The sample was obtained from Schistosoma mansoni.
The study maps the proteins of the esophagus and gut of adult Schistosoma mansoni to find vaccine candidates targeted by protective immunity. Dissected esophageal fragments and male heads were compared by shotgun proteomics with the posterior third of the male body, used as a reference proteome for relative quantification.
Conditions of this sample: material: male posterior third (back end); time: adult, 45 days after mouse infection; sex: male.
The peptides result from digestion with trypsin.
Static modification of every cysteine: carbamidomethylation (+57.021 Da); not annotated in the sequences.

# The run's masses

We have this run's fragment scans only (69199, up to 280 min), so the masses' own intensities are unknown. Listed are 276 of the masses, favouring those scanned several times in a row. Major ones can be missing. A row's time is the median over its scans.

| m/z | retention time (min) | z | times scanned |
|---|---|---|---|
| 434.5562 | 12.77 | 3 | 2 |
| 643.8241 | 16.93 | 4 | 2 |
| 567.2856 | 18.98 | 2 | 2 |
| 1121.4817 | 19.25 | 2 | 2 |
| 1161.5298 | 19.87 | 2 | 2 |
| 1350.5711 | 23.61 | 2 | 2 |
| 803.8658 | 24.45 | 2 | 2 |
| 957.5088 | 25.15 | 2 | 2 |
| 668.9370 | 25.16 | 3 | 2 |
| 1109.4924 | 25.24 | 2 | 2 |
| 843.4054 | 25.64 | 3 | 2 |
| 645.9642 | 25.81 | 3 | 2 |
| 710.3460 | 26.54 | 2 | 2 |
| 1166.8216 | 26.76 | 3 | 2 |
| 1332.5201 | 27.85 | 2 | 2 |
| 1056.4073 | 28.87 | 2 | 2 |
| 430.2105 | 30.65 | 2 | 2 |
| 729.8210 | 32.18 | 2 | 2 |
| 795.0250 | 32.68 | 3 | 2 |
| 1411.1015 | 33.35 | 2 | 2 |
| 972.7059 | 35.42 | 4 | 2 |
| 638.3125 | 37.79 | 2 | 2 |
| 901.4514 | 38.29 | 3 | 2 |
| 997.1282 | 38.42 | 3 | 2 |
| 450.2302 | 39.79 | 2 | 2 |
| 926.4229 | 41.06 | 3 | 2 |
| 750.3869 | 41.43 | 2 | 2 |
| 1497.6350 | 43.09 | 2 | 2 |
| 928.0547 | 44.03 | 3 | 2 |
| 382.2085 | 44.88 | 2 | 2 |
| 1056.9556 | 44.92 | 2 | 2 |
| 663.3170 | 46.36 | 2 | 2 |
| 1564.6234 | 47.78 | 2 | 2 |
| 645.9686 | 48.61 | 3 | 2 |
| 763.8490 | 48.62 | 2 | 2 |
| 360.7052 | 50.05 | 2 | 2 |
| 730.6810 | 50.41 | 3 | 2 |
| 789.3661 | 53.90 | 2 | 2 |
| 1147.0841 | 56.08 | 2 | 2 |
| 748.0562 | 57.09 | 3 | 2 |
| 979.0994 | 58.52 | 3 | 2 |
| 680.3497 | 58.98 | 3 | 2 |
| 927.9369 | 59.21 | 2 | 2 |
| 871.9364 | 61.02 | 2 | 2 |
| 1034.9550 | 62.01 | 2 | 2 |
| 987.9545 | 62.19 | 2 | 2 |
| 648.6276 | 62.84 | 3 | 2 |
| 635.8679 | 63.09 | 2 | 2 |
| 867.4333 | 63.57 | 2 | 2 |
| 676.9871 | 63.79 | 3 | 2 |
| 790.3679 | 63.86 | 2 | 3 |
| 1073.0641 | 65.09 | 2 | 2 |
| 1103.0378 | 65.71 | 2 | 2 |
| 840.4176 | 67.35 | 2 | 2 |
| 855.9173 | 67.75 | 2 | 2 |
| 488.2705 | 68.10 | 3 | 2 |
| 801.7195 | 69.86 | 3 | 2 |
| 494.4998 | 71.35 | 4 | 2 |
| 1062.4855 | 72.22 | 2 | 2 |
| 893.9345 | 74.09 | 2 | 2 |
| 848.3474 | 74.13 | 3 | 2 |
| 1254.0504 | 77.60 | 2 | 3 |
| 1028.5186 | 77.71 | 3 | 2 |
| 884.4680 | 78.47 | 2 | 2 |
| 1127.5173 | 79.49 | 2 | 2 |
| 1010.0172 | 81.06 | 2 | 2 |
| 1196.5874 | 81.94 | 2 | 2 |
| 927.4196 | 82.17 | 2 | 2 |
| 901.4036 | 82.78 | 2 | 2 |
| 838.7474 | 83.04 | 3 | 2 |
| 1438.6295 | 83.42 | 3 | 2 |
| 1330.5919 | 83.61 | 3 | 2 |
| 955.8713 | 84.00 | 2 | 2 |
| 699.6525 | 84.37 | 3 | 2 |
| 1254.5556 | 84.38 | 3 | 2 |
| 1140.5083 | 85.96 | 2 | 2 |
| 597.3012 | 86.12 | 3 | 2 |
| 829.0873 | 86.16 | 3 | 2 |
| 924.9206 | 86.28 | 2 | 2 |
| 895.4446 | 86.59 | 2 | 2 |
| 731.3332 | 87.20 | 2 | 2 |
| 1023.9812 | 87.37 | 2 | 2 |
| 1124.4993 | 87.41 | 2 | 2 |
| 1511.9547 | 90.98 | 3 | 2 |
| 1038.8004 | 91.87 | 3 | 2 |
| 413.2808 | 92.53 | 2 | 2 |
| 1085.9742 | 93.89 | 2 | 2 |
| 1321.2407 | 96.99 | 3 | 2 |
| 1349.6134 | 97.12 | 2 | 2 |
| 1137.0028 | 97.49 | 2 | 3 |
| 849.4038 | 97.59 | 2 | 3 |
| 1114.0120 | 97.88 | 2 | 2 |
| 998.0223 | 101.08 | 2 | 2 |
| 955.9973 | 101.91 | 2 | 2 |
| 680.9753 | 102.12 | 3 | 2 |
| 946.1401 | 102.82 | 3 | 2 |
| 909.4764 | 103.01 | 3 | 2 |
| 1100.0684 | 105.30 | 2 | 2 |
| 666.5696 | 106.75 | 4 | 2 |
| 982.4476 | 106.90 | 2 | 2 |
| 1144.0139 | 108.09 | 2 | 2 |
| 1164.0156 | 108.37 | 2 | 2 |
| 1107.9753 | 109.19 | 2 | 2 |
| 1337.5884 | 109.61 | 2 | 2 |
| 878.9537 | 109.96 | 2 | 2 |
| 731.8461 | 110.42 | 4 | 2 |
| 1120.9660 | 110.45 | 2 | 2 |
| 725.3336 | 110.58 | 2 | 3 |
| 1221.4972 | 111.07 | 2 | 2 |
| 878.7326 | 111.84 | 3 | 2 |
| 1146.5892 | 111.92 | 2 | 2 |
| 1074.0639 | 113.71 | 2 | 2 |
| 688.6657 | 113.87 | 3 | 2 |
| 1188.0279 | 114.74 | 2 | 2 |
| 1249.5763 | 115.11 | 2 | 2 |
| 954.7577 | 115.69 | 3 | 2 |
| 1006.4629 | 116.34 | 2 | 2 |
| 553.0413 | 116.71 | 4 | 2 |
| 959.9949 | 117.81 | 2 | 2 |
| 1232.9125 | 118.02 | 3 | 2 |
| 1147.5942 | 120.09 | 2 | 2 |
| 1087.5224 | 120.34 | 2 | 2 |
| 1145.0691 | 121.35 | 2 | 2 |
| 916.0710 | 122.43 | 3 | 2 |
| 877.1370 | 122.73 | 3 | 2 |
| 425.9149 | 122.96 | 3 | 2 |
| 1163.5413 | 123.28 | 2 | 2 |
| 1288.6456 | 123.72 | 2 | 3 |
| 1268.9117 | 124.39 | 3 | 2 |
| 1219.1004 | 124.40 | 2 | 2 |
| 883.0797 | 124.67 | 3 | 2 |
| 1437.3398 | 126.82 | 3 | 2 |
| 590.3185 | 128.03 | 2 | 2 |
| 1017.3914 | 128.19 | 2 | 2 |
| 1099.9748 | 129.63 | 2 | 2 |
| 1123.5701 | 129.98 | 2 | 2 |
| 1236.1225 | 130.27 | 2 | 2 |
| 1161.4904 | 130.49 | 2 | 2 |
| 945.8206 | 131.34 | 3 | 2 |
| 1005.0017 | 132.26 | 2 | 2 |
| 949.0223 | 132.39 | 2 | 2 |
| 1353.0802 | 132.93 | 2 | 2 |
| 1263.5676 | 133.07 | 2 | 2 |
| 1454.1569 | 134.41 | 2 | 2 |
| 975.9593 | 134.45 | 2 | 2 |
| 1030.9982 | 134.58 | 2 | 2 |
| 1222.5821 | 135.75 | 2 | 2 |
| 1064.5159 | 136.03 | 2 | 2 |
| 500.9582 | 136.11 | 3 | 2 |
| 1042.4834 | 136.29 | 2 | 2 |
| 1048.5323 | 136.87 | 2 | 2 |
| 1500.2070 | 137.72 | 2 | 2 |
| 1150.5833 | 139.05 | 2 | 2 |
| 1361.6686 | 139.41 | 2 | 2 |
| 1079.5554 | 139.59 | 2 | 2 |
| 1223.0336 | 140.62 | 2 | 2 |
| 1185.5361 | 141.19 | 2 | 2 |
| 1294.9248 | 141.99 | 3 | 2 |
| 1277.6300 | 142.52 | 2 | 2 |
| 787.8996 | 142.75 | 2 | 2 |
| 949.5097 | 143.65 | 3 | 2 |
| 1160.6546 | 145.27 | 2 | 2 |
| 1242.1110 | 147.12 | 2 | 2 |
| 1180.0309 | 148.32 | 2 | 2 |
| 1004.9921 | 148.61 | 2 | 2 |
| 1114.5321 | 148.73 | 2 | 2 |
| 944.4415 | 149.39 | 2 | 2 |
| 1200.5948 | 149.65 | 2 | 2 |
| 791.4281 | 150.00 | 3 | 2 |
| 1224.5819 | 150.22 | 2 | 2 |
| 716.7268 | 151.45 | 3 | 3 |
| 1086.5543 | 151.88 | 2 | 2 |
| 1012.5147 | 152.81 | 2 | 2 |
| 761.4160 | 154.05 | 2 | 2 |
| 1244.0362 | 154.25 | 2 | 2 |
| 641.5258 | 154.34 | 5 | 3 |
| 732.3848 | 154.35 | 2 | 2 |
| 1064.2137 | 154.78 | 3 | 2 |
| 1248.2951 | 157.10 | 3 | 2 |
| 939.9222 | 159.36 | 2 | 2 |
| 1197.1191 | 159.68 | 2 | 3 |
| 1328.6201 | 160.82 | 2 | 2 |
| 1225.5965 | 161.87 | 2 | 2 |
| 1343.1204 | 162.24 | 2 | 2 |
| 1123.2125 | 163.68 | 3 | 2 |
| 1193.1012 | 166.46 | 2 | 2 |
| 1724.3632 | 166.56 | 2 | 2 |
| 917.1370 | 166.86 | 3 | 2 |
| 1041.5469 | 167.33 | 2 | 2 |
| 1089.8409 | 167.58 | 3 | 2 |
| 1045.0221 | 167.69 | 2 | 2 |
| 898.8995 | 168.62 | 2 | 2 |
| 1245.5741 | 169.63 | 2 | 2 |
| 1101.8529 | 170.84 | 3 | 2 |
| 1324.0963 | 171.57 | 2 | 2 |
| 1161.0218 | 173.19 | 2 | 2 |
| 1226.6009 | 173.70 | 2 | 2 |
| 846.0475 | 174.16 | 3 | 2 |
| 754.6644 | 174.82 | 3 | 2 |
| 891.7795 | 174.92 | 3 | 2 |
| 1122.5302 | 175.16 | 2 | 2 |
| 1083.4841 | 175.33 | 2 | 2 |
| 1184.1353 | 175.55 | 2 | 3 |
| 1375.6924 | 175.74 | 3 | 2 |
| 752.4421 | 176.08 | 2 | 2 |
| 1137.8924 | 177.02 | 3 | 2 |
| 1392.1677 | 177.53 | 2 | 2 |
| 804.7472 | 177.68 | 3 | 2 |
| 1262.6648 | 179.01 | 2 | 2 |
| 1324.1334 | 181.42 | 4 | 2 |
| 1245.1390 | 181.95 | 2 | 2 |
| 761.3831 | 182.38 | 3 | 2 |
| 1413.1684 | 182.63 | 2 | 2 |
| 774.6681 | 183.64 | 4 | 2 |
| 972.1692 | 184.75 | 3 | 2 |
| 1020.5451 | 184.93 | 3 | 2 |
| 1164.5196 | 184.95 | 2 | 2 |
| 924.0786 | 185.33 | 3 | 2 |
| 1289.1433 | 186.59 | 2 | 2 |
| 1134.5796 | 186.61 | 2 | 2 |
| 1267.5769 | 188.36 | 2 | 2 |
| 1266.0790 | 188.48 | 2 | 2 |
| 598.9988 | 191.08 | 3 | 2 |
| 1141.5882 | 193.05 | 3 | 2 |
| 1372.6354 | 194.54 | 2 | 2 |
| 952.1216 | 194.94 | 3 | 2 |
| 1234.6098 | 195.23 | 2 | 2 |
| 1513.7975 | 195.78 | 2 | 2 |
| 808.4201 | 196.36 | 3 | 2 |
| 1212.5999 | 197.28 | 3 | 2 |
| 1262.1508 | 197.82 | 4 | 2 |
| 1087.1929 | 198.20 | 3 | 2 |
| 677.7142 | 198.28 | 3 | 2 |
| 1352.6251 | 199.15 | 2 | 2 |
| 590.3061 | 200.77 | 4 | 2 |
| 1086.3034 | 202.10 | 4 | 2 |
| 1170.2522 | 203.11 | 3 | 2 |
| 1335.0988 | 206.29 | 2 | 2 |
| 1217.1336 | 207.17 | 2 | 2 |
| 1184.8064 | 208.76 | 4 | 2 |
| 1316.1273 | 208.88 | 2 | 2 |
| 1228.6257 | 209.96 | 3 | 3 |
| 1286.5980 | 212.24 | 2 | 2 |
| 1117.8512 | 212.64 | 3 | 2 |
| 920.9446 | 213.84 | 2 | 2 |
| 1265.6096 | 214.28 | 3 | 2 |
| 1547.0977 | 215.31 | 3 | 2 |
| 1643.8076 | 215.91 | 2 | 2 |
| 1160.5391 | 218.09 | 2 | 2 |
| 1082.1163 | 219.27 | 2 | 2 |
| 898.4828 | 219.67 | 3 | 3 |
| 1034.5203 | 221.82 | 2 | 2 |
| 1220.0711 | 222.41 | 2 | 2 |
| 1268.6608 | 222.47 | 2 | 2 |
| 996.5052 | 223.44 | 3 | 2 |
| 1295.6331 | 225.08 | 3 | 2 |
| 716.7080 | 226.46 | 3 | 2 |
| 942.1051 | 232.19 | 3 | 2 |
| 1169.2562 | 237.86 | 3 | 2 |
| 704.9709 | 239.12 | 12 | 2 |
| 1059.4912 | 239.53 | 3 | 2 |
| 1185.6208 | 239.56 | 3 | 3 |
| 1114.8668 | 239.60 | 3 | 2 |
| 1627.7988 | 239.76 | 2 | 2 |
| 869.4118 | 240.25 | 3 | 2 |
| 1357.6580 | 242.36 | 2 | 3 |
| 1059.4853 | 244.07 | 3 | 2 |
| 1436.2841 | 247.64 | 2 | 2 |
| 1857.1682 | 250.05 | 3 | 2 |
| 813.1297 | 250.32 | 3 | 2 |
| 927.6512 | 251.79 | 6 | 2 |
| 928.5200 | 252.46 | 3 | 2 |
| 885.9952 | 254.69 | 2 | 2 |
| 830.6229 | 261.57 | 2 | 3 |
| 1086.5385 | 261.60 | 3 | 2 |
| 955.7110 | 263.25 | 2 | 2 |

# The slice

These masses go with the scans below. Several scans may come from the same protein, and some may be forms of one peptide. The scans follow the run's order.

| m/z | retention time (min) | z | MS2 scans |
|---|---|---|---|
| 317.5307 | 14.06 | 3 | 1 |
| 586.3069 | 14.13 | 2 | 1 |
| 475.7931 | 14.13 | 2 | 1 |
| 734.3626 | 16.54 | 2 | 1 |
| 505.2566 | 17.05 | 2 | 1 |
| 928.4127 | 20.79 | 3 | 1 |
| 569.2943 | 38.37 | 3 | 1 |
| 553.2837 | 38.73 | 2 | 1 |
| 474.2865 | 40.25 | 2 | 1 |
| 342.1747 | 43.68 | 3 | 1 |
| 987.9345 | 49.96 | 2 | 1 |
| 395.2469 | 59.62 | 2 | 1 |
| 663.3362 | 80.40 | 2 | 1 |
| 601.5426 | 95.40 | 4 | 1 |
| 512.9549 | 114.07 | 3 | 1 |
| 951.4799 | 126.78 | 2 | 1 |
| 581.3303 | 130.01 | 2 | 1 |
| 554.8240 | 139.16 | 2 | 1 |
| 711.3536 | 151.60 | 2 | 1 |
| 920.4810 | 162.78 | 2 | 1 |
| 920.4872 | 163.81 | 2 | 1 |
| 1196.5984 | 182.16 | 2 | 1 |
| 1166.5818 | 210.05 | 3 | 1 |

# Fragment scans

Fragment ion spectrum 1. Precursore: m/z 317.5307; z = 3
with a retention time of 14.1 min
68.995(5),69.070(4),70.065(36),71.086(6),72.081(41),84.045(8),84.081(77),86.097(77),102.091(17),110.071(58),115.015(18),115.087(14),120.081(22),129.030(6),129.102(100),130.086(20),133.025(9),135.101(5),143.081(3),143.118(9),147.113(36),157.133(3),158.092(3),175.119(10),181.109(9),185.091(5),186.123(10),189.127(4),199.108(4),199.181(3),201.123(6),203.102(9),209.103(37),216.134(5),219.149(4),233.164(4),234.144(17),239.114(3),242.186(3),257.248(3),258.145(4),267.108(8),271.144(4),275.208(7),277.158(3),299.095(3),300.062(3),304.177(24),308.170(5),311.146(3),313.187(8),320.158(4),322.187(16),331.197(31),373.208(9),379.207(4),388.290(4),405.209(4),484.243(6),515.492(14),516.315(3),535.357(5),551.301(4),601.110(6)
Rank 1: HALLGKPSK (confidence 0.99)
Annotated peaks:
70.065,P immonium
84.081,K-NH3 immonium
86.097,L/I immonium
110.071,H immonium
129.102,y1-H2O+
130.086,y1-NH3+
147.113,y1+
181.109,a2+
185.091,internal PS
186.123,internal GK
209.103,b2+
216.134,y2-H2O+
234.144,y2+
304.177,b3-H2O+
313.187,y3-H2O+
322.187,b3+
331.197,y3+
516.315,y5+

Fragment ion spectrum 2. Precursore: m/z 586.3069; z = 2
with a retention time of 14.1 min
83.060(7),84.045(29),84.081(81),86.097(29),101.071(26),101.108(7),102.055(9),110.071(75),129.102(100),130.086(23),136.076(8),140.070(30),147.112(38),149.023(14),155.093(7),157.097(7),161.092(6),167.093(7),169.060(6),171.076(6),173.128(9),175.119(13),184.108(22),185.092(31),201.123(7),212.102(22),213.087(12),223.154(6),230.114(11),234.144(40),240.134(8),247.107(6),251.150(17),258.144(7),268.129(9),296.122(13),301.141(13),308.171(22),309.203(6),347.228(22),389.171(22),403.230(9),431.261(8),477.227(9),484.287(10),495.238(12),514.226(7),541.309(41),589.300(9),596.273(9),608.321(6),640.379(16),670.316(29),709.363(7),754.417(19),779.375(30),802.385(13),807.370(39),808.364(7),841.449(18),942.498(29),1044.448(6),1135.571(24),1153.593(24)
Rank 1: QTTSNVGHLSK (confidence 0.99)
Annotated peaks:
84.045,Q-NH3 immonium
84.081,K-NH3 immonium
86.097,L/I immonium
101.071,a1+
101.108,K immonium
110.071,H immonium
129.102,y1-H2O+
130.086,y1-NH3+
147.112,y1+
157.097,internal VG
173.128,internal LS-CO
201.123,internal LS
212.102,b2-H2O+
213.087,b2-NH3+
223.154,internal HL-CO
230.114,b2+
234.144,y2+
251.150,internal HL
308.171,internal GHL
347.228,y3+
484.287,y4+
514.226,b5-H2O+
541.309,y5+
640.379,y6+
670.316,b7-H2O+
754.417,y7+
807.370,b8-H2O+
808.364,b8-NH3+
841.449,y8+
942.498,y9+

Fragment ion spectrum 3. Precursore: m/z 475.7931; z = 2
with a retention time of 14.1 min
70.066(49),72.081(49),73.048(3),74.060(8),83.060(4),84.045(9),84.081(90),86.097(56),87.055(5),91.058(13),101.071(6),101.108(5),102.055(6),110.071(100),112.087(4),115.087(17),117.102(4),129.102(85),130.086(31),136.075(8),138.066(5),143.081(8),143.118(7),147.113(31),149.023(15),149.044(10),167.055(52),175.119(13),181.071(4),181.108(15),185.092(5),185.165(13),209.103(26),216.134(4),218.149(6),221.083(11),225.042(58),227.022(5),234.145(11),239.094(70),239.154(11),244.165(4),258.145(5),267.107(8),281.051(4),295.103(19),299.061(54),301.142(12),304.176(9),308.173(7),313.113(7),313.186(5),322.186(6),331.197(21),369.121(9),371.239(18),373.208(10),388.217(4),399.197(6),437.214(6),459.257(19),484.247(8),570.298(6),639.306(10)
The same neutral mass as scan 1, in a different charge state and at about the same time. Recurring here: that scan's b2+, b3+, y1+, y2+ and y3+.
Rank 1: HALLGKPSK (confidence 0.99)
Annotated peaks:
70.066,P immonium
84.081,K-NH3 immonium
86.097,L/I immonium
101.108,K immonium
110.071,H immonium
129.102,y1-H2O+
130.086,y1-NH3+
147.113,y1+
181.108,a2+
209.103,b2+
216.134,y2-H2O+
234.145,y2+
304.176,b3-H2O+
313.186,y3-H2O+
322.186,b3+
331.197,y3+

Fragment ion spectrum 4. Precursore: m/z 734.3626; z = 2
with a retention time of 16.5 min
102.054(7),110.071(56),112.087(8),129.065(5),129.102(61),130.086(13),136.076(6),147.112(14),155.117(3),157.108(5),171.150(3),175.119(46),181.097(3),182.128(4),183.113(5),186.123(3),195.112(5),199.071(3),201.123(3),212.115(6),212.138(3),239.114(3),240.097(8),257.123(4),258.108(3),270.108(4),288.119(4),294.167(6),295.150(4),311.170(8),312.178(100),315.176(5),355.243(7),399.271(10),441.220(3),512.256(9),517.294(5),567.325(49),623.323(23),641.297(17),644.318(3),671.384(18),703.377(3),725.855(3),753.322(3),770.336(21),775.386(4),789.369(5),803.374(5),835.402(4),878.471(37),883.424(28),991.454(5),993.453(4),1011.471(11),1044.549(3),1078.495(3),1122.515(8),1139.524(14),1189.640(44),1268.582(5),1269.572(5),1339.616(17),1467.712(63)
Rank 1: none found

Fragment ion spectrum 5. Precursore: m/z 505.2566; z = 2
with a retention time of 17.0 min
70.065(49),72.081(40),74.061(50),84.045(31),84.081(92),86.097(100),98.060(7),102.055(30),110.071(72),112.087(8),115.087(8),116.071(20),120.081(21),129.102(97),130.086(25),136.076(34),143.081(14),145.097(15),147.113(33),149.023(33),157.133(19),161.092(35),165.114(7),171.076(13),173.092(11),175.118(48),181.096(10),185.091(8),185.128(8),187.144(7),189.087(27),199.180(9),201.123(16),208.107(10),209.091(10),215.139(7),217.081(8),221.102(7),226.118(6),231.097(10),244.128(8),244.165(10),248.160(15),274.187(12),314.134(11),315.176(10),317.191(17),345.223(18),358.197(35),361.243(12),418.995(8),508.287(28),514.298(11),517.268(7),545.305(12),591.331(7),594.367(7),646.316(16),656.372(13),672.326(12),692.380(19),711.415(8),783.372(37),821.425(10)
Rank 1: TSETTELTK (confidence 0.99)
Annotated peaks:
74.061,a1+
84.045,E-H2O immonium
84.081,K-NH3 immonium
86.097,L/I immonium
102.055,E immonium
129.102,y1-H2O+
130.086,y1-NH3+
147.113,y1+
161.092,a2+
171.076,b2-H2O+
189.087,b2+
248.160,y2+
361.243,y3+
591.331,y5+
692.380,y6+
821.425,y7+

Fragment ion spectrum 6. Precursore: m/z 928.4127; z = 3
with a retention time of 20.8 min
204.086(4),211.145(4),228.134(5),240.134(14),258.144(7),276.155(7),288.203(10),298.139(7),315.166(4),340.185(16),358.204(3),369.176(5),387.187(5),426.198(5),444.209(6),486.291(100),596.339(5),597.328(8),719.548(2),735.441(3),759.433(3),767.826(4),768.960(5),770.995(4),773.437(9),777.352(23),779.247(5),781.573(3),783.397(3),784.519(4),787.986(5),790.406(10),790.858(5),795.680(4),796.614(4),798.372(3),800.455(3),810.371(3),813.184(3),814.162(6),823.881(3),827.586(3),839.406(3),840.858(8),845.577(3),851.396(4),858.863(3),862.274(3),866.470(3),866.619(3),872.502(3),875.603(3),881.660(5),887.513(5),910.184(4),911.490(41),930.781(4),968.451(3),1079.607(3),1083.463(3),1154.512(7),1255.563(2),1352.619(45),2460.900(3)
Rank 1: EKEAEEGTDNAEKPTADETSTNSTTK (confidence 0.90)
Annotated peaks:
240.134,b2-H2O+
258.144,b2+
369.176,b3-H2O+
387.187,b3+
839.406,y8+
968.451,y9+
1154.512,y11+
1255.563,y12+
1352.619,y13+

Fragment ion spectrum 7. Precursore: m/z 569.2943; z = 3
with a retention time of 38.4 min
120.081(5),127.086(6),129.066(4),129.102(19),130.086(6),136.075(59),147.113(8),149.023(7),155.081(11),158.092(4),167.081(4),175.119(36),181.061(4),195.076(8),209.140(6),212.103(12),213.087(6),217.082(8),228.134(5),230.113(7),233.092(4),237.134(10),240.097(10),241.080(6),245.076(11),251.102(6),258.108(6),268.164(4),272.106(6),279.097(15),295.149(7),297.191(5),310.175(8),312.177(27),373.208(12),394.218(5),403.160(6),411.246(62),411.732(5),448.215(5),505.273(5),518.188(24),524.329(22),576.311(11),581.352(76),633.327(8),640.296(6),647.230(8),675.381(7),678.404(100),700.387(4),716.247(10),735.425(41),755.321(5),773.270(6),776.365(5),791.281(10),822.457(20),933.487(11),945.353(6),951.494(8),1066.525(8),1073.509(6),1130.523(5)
Rank 1: HVIYGM[+15.9949]SNLVTGDRK (confidence 0.90)
Annotated peaks:
129.102,y1-H2O+
130.086,y1-NH3+
136.075,Y immonium
147.113,y1+
209.140,a2+
237.134,b2+
576.311,y5+
675.381,y6+

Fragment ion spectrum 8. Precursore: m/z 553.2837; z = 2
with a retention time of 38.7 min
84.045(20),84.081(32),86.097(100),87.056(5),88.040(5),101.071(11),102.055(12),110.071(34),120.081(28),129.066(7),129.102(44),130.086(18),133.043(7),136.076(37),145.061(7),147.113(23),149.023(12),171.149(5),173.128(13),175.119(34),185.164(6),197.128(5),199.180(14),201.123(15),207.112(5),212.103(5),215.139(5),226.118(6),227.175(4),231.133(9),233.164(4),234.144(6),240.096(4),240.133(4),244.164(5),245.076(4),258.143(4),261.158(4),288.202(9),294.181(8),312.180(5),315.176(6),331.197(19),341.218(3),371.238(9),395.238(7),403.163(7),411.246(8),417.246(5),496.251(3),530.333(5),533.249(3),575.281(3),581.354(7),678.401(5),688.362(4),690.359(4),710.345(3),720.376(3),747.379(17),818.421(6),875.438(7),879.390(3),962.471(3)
Rank 1: LLCSVSDPSK (confidence 0.80)
Annotated peaks:
84.081,K-NH3 immonium
86.097,L/I immonium
88.040,D immonium
129.102,y1-H2O+
130.086,y1-NH3+
133.043,C(cam) immonium
147.113,y1+
199.180,a2+
227.175,b2+
234.144,y2+
331.197,y3+
879.390,y8+
Looks chimeric with: GSSGAGCLELR (2+), giving b2+ 145.061, y1+ 175.119, y2+ 288.202, y3+ 417.246, y4+ 530.333, y5+ 690.359, y6+ 747.379, y7+ 818.421, y8+ 875.438, y9+ 962.471

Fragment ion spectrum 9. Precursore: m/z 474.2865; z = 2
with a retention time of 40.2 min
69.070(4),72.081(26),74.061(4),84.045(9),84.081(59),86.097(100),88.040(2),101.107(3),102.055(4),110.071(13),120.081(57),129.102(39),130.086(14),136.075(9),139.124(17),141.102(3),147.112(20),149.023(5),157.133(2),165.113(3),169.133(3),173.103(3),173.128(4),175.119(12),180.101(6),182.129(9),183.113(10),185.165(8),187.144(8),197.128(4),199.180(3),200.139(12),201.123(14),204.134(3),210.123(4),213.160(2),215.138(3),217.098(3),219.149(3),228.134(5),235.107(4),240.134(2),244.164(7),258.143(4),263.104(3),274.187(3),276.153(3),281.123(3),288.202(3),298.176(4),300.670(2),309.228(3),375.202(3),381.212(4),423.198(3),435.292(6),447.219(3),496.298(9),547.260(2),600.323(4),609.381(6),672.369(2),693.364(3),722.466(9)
Rank 1: KNFLNLAK (confidence 0.60)
Annotated peaks:
84.081,K-NH3 immonium
86.097,L/I immonium
101.107,a1+
120.081,F immonium
129.102,y1-H2O+
130.086,y1-NH3+
147.112,y1+
200.139,y2-H2O+
201.123,y2-NH3+
375.202,internal NFL
600.323,b5-NH3+

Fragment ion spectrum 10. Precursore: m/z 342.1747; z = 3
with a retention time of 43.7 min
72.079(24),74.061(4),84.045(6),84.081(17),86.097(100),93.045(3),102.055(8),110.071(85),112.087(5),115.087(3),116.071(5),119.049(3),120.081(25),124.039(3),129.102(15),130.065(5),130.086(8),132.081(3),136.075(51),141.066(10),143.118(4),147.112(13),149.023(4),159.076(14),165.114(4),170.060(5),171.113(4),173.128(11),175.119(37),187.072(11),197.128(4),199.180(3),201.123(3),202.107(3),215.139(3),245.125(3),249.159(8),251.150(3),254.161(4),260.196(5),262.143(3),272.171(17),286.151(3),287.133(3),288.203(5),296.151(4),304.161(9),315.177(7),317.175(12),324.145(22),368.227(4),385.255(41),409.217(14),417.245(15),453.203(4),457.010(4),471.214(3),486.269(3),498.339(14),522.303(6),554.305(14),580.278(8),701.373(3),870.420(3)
Rank 1: HWFHIER (confidence 0.99)
Annotated peaks:
84.045,E-H2O immonium
86.097,L/I immonium
102.055,E immonium
110.071,H immonium
112.087,R-NH3 immonium
120.081,F immonium
175.119,y1+
251.150,internal HI
286.151,y2-H2O+
287.133,y2-NH3+
296.151,a2+
304.161,y2+
324.145,b2+
417.245,y3+
453.203,b3-H2O+
471.214,b3+
554.305,y4+
701.373,y5+
870.420,y6-NH3+

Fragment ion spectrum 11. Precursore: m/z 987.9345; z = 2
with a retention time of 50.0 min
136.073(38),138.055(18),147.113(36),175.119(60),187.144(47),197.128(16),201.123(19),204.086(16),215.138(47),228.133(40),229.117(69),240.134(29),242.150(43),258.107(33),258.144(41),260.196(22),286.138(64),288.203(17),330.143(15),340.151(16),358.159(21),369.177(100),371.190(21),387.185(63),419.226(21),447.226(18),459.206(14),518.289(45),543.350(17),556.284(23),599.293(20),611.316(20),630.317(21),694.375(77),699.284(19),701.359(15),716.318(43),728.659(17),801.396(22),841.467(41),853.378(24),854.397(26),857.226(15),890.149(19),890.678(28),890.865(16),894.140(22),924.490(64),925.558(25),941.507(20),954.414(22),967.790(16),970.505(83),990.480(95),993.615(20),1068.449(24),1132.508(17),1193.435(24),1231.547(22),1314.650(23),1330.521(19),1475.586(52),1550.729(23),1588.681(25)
Rank 1: DGLTLEDYNTHCSANHK (confidence 0.99)
Annotated peaks:
136.073,Y immonium
147.113,y1+
258.144,a3+
286.138,b3+
340.151,internal LED-H2O
358.159,internal LED
369.177,b4-H2O+
387.185,b4+
459.206,internal TLED
556.284,y5+
699.284,y6-NH3+
716.318,y6+
853.378,y7+
954.414,y8+
1068.449,y9+
1231.547,y10+
1475.586,y12+
1588.681,y13+

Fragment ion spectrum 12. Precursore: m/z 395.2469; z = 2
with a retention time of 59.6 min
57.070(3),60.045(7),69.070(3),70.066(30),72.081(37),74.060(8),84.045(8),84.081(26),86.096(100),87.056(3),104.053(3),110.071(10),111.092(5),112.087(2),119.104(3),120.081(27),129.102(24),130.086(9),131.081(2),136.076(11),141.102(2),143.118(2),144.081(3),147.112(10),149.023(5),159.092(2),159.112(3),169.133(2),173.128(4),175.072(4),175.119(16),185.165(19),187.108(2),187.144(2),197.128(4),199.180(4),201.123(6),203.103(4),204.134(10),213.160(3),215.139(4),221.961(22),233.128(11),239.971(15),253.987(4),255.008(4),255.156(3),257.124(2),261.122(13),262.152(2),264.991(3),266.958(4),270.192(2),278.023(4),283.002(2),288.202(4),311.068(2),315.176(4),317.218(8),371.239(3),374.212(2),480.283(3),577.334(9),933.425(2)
Rank 1: VLPYLGK (confidence 0.98)
Annotated peaks:
70.066,P immonium
72.081,V immonium
84.081,K-NH3 immonium
86.096,L/I immonium
129.102,y1-H2O+
130.086,y1-NH3+
136.076,Y immonium
147.112,y1+
185.165,a2+
187.108,y2-NH3+
204.134,y2+
213.160,b2+
233.128,internal PY-CO
261.122,internal PY
317.218,y3+
480.283,y4+
577.334,y5+

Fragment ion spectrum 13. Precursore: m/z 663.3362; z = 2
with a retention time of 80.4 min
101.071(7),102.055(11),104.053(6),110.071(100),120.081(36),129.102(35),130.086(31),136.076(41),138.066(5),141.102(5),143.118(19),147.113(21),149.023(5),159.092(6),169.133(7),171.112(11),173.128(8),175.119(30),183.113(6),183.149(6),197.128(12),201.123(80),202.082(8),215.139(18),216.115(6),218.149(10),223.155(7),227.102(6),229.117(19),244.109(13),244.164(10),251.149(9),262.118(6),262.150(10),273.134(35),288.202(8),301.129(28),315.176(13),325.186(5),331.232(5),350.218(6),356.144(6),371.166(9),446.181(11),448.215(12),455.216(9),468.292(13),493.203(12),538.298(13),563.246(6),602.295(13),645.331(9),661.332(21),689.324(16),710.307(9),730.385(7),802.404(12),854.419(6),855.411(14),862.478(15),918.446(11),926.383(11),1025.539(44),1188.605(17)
Rank 1: HYYSLPINYR (confidence 0.90)
Annotated peaks:
110.071,H immonium
136.076,Y immonium
175.119,y1+
273.134,a2+
301.129,b2+
325.186,internal PIN
446.181,b3-H2O+
645.331,y5-NH3+
862.478,y7+
1025.539,y8+
1188.605,y9+

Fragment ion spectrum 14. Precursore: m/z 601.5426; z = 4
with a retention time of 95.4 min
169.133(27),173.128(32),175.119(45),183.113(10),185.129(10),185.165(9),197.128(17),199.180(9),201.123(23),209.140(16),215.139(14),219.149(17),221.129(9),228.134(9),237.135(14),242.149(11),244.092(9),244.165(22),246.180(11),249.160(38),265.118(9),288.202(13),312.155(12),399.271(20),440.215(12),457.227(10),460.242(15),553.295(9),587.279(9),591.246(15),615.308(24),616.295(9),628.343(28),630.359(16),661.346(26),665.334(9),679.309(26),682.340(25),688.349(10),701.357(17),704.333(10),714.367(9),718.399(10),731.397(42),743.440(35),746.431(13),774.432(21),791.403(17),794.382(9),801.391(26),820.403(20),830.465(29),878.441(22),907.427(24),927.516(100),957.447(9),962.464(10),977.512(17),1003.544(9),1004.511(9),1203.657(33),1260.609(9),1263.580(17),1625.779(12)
Rank 1: not identified

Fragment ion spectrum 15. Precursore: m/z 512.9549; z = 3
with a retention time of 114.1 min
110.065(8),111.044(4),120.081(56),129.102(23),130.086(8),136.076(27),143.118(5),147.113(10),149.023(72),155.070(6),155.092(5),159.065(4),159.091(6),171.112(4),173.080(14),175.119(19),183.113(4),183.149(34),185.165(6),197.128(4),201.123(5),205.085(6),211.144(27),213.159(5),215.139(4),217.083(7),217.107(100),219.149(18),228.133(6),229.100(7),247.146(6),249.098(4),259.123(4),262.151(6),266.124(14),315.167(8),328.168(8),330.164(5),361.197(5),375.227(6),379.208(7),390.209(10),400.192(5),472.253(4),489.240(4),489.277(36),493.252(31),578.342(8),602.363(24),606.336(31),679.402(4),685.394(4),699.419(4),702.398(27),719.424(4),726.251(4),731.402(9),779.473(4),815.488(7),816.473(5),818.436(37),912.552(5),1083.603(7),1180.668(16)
Rank 1: LNQIIHDNTLIDK (confidence 0.90)
Annotated peaks:
129.102,y1-H2O+
130.086,y1-NH3+
147.113,y1+
228.133,b2+
375.227,y3+
685.394,y6-H2O+
702.398,b6-NH3+
719.424,b6+
818.436,y7+

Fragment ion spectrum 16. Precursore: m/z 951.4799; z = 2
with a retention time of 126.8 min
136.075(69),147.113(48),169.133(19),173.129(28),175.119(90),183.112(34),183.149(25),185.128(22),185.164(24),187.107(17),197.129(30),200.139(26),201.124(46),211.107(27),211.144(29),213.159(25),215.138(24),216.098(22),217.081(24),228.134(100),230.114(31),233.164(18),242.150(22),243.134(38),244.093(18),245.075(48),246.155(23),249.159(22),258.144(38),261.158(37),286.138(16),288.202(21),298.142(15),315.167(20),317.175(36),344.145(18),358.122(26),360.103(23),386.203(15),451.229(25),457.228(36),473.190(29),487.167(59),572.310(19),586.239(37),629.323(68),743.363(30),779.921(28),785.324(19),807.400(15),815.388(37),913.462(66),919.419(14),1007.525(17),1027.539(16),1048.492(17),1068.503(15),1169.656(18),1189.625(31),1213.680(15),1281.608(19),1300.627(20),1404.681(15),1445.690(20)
Rank 1: no confident match

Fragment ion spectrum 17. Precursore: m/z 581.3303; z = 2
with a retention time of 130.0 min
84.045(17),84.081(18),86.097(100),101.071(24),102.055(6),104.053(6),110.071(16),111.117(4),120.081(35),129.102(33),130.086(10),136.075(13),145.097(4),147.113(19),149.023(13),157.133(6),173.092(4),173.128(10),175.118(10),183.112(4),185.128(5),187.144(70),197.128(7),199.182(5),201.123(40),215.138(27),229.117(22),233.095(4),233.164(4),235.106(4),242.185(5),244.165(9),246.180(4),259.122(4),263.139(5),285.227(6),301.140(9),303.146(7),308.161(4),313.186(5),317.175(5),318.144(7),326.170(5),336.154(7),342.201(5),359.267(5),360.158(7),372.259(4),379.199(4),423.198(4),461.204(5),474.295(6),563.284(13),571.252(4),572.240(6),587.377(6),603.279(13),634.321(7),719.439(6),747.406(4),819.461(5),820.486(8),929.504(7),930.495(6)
Rank 1: TLQTMLDLVK (confidence 0.99)
Annotated peaks:
84.045,Q-NH3 immonium
84.081,K-NH3 immonium
86.097,L/I immonium
101.071,Q immonium
104.053,M immonium
129.102,y1-H2O+
130.086,y1-NH3+
147.113,y1+
187.144,a2+
197.128,b2-H2O+
215.138,b2+
246.180,y2+
326.170,b3-NH3+
342.201,internal LDL
359.267,y3+
360.158,internal MLD
461.204,internal TMLD
474.295,y4+
587.377,y5+
819.461,y7+
929.504,y8-H2O+
930.495,y8-NH3+

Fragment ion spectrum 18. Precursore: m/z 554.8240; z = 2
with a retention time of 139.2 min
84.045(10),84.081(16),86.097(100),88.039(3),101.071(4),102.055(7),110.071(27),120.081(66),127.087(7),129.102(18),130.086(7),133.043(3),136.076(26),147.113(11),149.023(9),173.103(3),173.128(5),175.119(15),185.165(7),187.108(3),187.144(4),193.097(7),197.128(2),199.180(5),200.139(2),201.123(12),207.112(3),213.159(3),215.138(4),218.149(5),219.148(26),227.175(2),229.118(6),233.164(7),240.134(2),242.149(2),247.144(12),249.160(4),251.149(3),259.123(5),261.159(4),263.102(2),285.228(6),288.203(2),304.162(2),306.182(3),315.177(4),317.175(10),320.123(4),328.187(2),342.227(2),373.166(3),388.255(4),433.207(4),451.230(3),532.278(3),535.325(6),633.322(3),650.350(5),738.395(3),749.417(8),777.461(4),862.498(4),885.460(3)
Rank 1: VFIVDFGLAK (confidence 0.99)
Annotated peaks:
84.081,K-NH3 immonium
86.097,L/I immonium
88.039,D immonium
120.081,F immonium
129.102,y1-H2O+
130.086,y1-NH3+
147.113,y1+
185.165,internal IV-CO
200.139,y2-H2O+
201.123,y2-NH3+
213.159,internal IV
218.149,y2+
219.148,a2+
233.164,internal FI-CO
242.149,internal GLA
247.144,b2+
261.159,internal FI
263.102,internal DF
320.123,internal DFG
328.187,internal IVD
388.255,y4+
433.207,internal DFGL
535.325,y5+
633.322,y6-NH3+
650.350,y6+
749.417,y7+
862.498,y8+

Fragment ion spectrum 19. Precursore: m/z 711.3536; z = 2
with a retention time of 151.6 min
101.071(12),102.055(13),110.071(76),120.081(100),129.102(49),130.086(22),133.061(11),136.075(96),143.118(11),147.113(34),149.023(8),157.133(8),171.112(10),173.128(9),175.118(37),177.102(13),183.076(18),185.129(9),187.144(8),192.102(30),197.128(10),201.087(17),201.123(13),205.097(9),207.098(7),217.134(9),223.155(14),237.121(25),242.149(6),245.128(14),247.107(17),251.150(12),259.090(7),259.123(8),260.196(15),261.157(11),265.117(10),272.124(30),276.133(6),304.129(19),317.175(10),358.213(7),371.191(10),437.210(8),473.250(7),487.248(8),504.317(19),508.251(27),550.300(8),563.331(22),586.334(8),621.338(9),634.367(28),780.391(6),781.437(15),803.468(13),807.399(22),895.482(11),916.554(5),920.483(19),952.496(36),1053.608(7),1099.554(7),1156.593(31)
Rank 1: YTGFGNFAGFLAR via the M+1 peak (confidence 0.99)
Annotated peaks:
120.081,F immonium
136.075,Y immonium
175.118,y1+
237.121,a2+
247.107,b2-H2O+
265.117,b2+
276.133,internal FAG
304.129,b3-H2O+
563.331,y5+
634.367,y6+
781.437,y7+
895.482,y8+
952.496,y9+
1099.554,y10+
1156.593,y11+

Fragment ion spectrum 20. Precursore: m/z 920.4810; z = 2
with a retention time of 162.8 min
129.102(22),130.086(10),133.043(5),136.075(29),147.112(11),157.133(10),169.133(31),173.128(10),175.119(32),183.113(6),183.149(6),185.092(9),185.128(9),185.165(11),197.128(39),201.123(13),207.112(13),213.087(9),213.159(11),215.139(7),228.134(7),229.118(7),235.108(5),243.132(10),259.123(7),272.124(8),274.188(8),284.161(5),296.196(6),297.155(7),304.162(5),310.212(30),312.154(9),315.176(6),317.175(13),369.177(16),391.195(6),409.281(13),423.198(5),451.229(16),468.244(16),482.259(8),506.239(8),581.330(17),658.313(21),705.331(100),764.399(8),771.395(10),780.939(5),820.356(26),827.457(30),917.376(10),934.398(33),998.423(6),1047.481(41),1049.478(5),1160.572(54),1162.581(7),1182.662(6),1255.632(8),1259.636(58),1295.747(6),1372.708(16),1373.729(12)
Rank 1: VGDPVIVLLNN[+0.9840]GAWSER (confidence 0.99)
Annotated peaks:
129.102,a2+
169.133,internal PV-CO
175.119,y1+
185.092,internal DP-CO
185.165,internal VI-CO
197.128,internal PV
213.087,internal DP
213.159,internal VI
228.134,internal LN
272.124,b3+
304.162,y2+
310.212,internal PVI
312.154,internal DPV
369.177,b4+
391.195,y3+
409.281,internal PVIV
468.244,b5+
581.330,b6+
705.331,y6+
820.356,y7+
917.376,y8-NH3+
934.398,y8+
1047.481,y9+
1160.572,y10+
1259.636,y11+
1372.708,y12+

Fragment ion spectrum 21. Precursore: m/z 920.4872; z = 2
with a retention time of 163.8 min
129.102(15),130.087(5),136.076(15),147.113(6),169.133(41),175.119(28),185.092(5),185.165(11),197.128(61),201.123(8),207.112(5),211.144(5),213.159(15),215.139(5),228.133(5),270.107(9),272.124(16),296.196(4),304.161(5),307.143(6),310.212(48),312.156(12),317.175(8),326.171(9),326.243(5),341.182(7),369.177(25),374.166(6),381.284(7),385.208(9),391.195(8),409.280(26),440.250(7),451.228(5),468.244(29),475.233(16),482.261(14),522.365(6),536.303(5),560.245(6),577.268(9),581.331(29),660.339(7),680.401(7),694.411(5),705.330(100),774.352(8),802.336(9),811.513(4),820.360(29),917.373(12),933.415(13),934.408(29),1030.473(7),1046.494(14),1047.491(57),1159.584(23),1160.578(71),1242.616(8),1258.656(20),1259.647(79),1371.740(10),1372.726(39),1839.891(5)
The same precursor as scan 20. Recurring here: that scan's y3+, y6+, y7+, y8+, y9+, y10+, y11+ and y12+.
Rank 1: VGDPVIVLLNN[+0.9840]GAWSER (confidence 0.99)
Annotated peaks:
129.102,a2+
169.133,internal PV-CO
175.119,y1+
185.165,internal VI-CO
197.128,internal PV
213.159,internal VI
228.133,internal LN
270.107,internal GDP
272.124,b3+
304.161,y2+
310.212,internal PVI
312.156,internal DPV
326.243,internal IVL
341.182,a4+
369.177,b4+
374.166,y3-NH3+
391.195,y3+
409.280,internal PVIV
440.250,a5+
468.244,b5+
522.365,internal PVIVL
560.245,y4-NH3+
577.268,y4+
581.331,b6+
680.401,b7+
705.330,y6+
802.336,y7-H2O+
820.360,y7+
917.373,y8-NH3+
934.408,y8+
1030.473,y9-NH3+
1047.491,y9+
1160.578,y10+
1242.616,y11-NH3+
1259.647,y11+
1372.726,y12+

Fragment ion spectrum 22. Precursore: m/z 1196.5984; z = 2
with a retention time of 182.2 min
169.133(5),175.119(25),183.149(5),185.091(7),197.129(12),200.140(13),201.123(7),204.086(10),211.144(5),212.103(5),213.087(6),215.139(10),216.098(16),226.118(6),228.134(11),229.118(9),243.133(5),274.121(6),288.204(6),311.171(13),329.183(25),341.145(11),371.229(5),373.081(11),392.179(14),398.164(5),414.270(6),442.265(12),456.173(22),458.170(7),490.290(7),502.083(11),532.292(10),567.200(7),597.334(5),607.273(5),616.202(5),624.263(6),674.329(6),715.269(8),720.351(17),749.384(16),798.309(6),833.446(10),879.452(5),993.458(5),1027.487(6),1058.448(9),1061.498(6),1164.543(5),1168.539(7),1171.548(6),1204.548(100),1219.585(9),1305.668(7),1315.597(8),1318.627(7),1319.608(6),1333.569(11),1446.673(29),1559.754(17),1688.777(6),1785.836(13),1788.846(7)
Rank 1: LTNIYDILLEPDQDCVTEIK (confidence 0.99)
Annotated peaks:
185.091,internal PD-CO
197.129,b2-H2O+
200.140,internal NI-CO
201.123,internal VT
213.087,internal PD
215.139,b2+
216.098,internal TN
228.134,internal NI
229.118,internal DI
243.133,internal LE
311.171,b3-H2O+
329.183,b3+
341.145,internal PDQ
371.229,y3-H2O+
392.179,internal IYD
414.270,a4+
442.265,b4+
456.173,internal PDQD
490.290,y4+
616.202,internal PDQDC
715.269,internal PDQDCV
720.351,b6+
749.384,y6+
833.446,b7+
1204.548,y10+
1315.597,y11-H2O+
1333.569,y11+
1446.673,y12+
1559.754,y13+
1785.836,b15-H2O+

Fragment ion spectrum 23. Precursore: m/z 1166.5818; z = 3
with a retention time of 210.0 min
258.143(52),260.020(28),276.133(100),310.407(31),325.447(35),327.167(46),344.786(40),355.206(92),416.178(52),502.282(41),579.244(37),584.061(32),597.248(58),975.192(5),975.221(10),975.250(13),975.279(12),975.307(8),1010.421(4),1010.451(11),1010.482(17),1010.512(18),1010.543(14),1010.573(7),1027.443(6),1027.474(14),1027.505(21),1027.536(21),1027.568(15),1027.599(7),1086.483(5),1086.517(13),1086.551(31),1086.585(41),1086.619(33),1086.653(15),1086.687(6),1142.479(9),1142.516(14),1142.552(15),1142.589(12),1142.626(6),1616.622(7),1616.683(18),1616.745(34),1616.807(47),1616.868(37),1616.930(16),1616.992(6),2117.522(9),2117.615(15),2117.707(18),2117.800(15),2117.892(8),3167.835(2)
Rank 1: no confident match

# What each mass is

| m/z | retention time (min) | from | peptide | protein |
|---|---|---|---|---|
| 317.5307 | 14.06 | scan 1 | HALLGKPSK | Synembryn, putative (C4Q4S4) |
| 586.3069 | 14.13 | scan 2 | QTTSNVGHLSK | SmPOH |
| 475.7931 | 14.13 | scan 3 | HALLGKPSK | Synembryn, putative (C4Q4S4) |
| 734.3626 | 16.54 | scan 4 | unassigned | - |
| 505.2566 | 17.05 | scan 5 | TSETTELTK | PKS_ER domain-containing protein (A0A5K4F542) |
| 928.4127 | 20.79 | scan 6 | EKEAEEGTDNAEKPTADETSTNSTTK | PKS_ER domain-containing protein (A0A5K4F542) |
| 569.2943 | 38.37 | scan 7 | HVIYGM[+15.9949]SNLVTGDRK | PKS_ER domain-containing protein (A0A5K4F542) |
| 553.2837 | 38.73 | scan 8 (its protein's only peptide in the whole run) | LLCSVSDPSK (uncertain) | Polysacc_synt_4 domain-containing protein (A0A5K4FE28), if the peptide is right (rests on one peptide) |
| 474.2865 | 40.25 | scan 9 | KNFLNLAK (uncertain) | PKS_ER domain-containing protein (A0A5K4F542), if the peptide is right |
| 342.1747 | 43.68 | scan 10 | HWFHIER | PKS_ER domain-containing protein (A0A5K4F542) |
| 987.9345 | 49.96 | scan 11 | DGLTLEDYNTHCSANHK | SmPOH |
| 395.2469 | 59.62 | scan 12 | VLPYLGK | Synembryn, putative (C4Q4S4) |
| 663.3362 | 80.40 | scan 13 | HYYSLPINYR | SmPOH |
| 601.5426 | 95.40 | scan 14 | unassigned | - |
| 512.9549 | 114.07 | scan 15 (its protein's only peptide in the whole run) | LNQIIHDNTLIDK | Nuclear hormone receptor nor-1/nor-2, putative (A0A3Q0KN41) (rests on one peptide) |
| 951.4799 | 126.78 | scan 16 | unassigned | - |
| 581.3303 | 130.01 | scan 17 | TLQTMLDLVK | SmPOH |
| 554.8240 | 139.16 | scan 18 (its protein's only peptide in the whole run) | VFIVDFGLAK | non-specific serine/threonine protein kinase (A0A3Q0KUT5) (rests on one peptide) |
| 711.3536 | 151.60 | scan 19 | YTGFGNFAGFLAR via the M+1 peak | Synembryn, putative (C4Q4S4) |
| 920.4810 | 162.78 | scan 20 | VGDPVIVLLNN[+0.9840]GAWSER | PKS_ER domain-containing protein (A0A5K4F542) |
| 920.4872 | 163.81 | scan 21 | VGDPVIVLLNN[+0.9840]GAWSER | PKS_ER domain-containing protein (A0A5K4F542) |
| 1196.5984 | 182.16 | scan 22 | LTNIYDILLEPDQDCVTEIK | PKS_ER domain-containing protein (A0A5K4F542) |
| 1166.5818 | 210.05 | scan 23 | unassigned | - |

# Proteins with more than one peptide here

- Scans 1, 3, 12 and 19: 3 peptides of Synembryn, putative (C4Q4S4). These scans cover residues 341-347 and 396-417 of its 528 residues.
- Scans 2, 11, 13 and 17: 4 peptides of 26S proteasome non-ATPase regulatory subunit 14 (SmPOH, O16154). These scans cover residues 179-189, 202-211 and 230-256 of its 313 residues.
- Scans 5, 6, 7, 10, 20, 21 and 22: 6 peptides of PKS_ER domain-containing protein (A0A5K4F542). These scans cover residues 1664-1672, 1769-1785, 1950-1969, 2001-2015, 2023-2029 and 2118-2143 of its 2143 residues. Scan 9 may belong here too.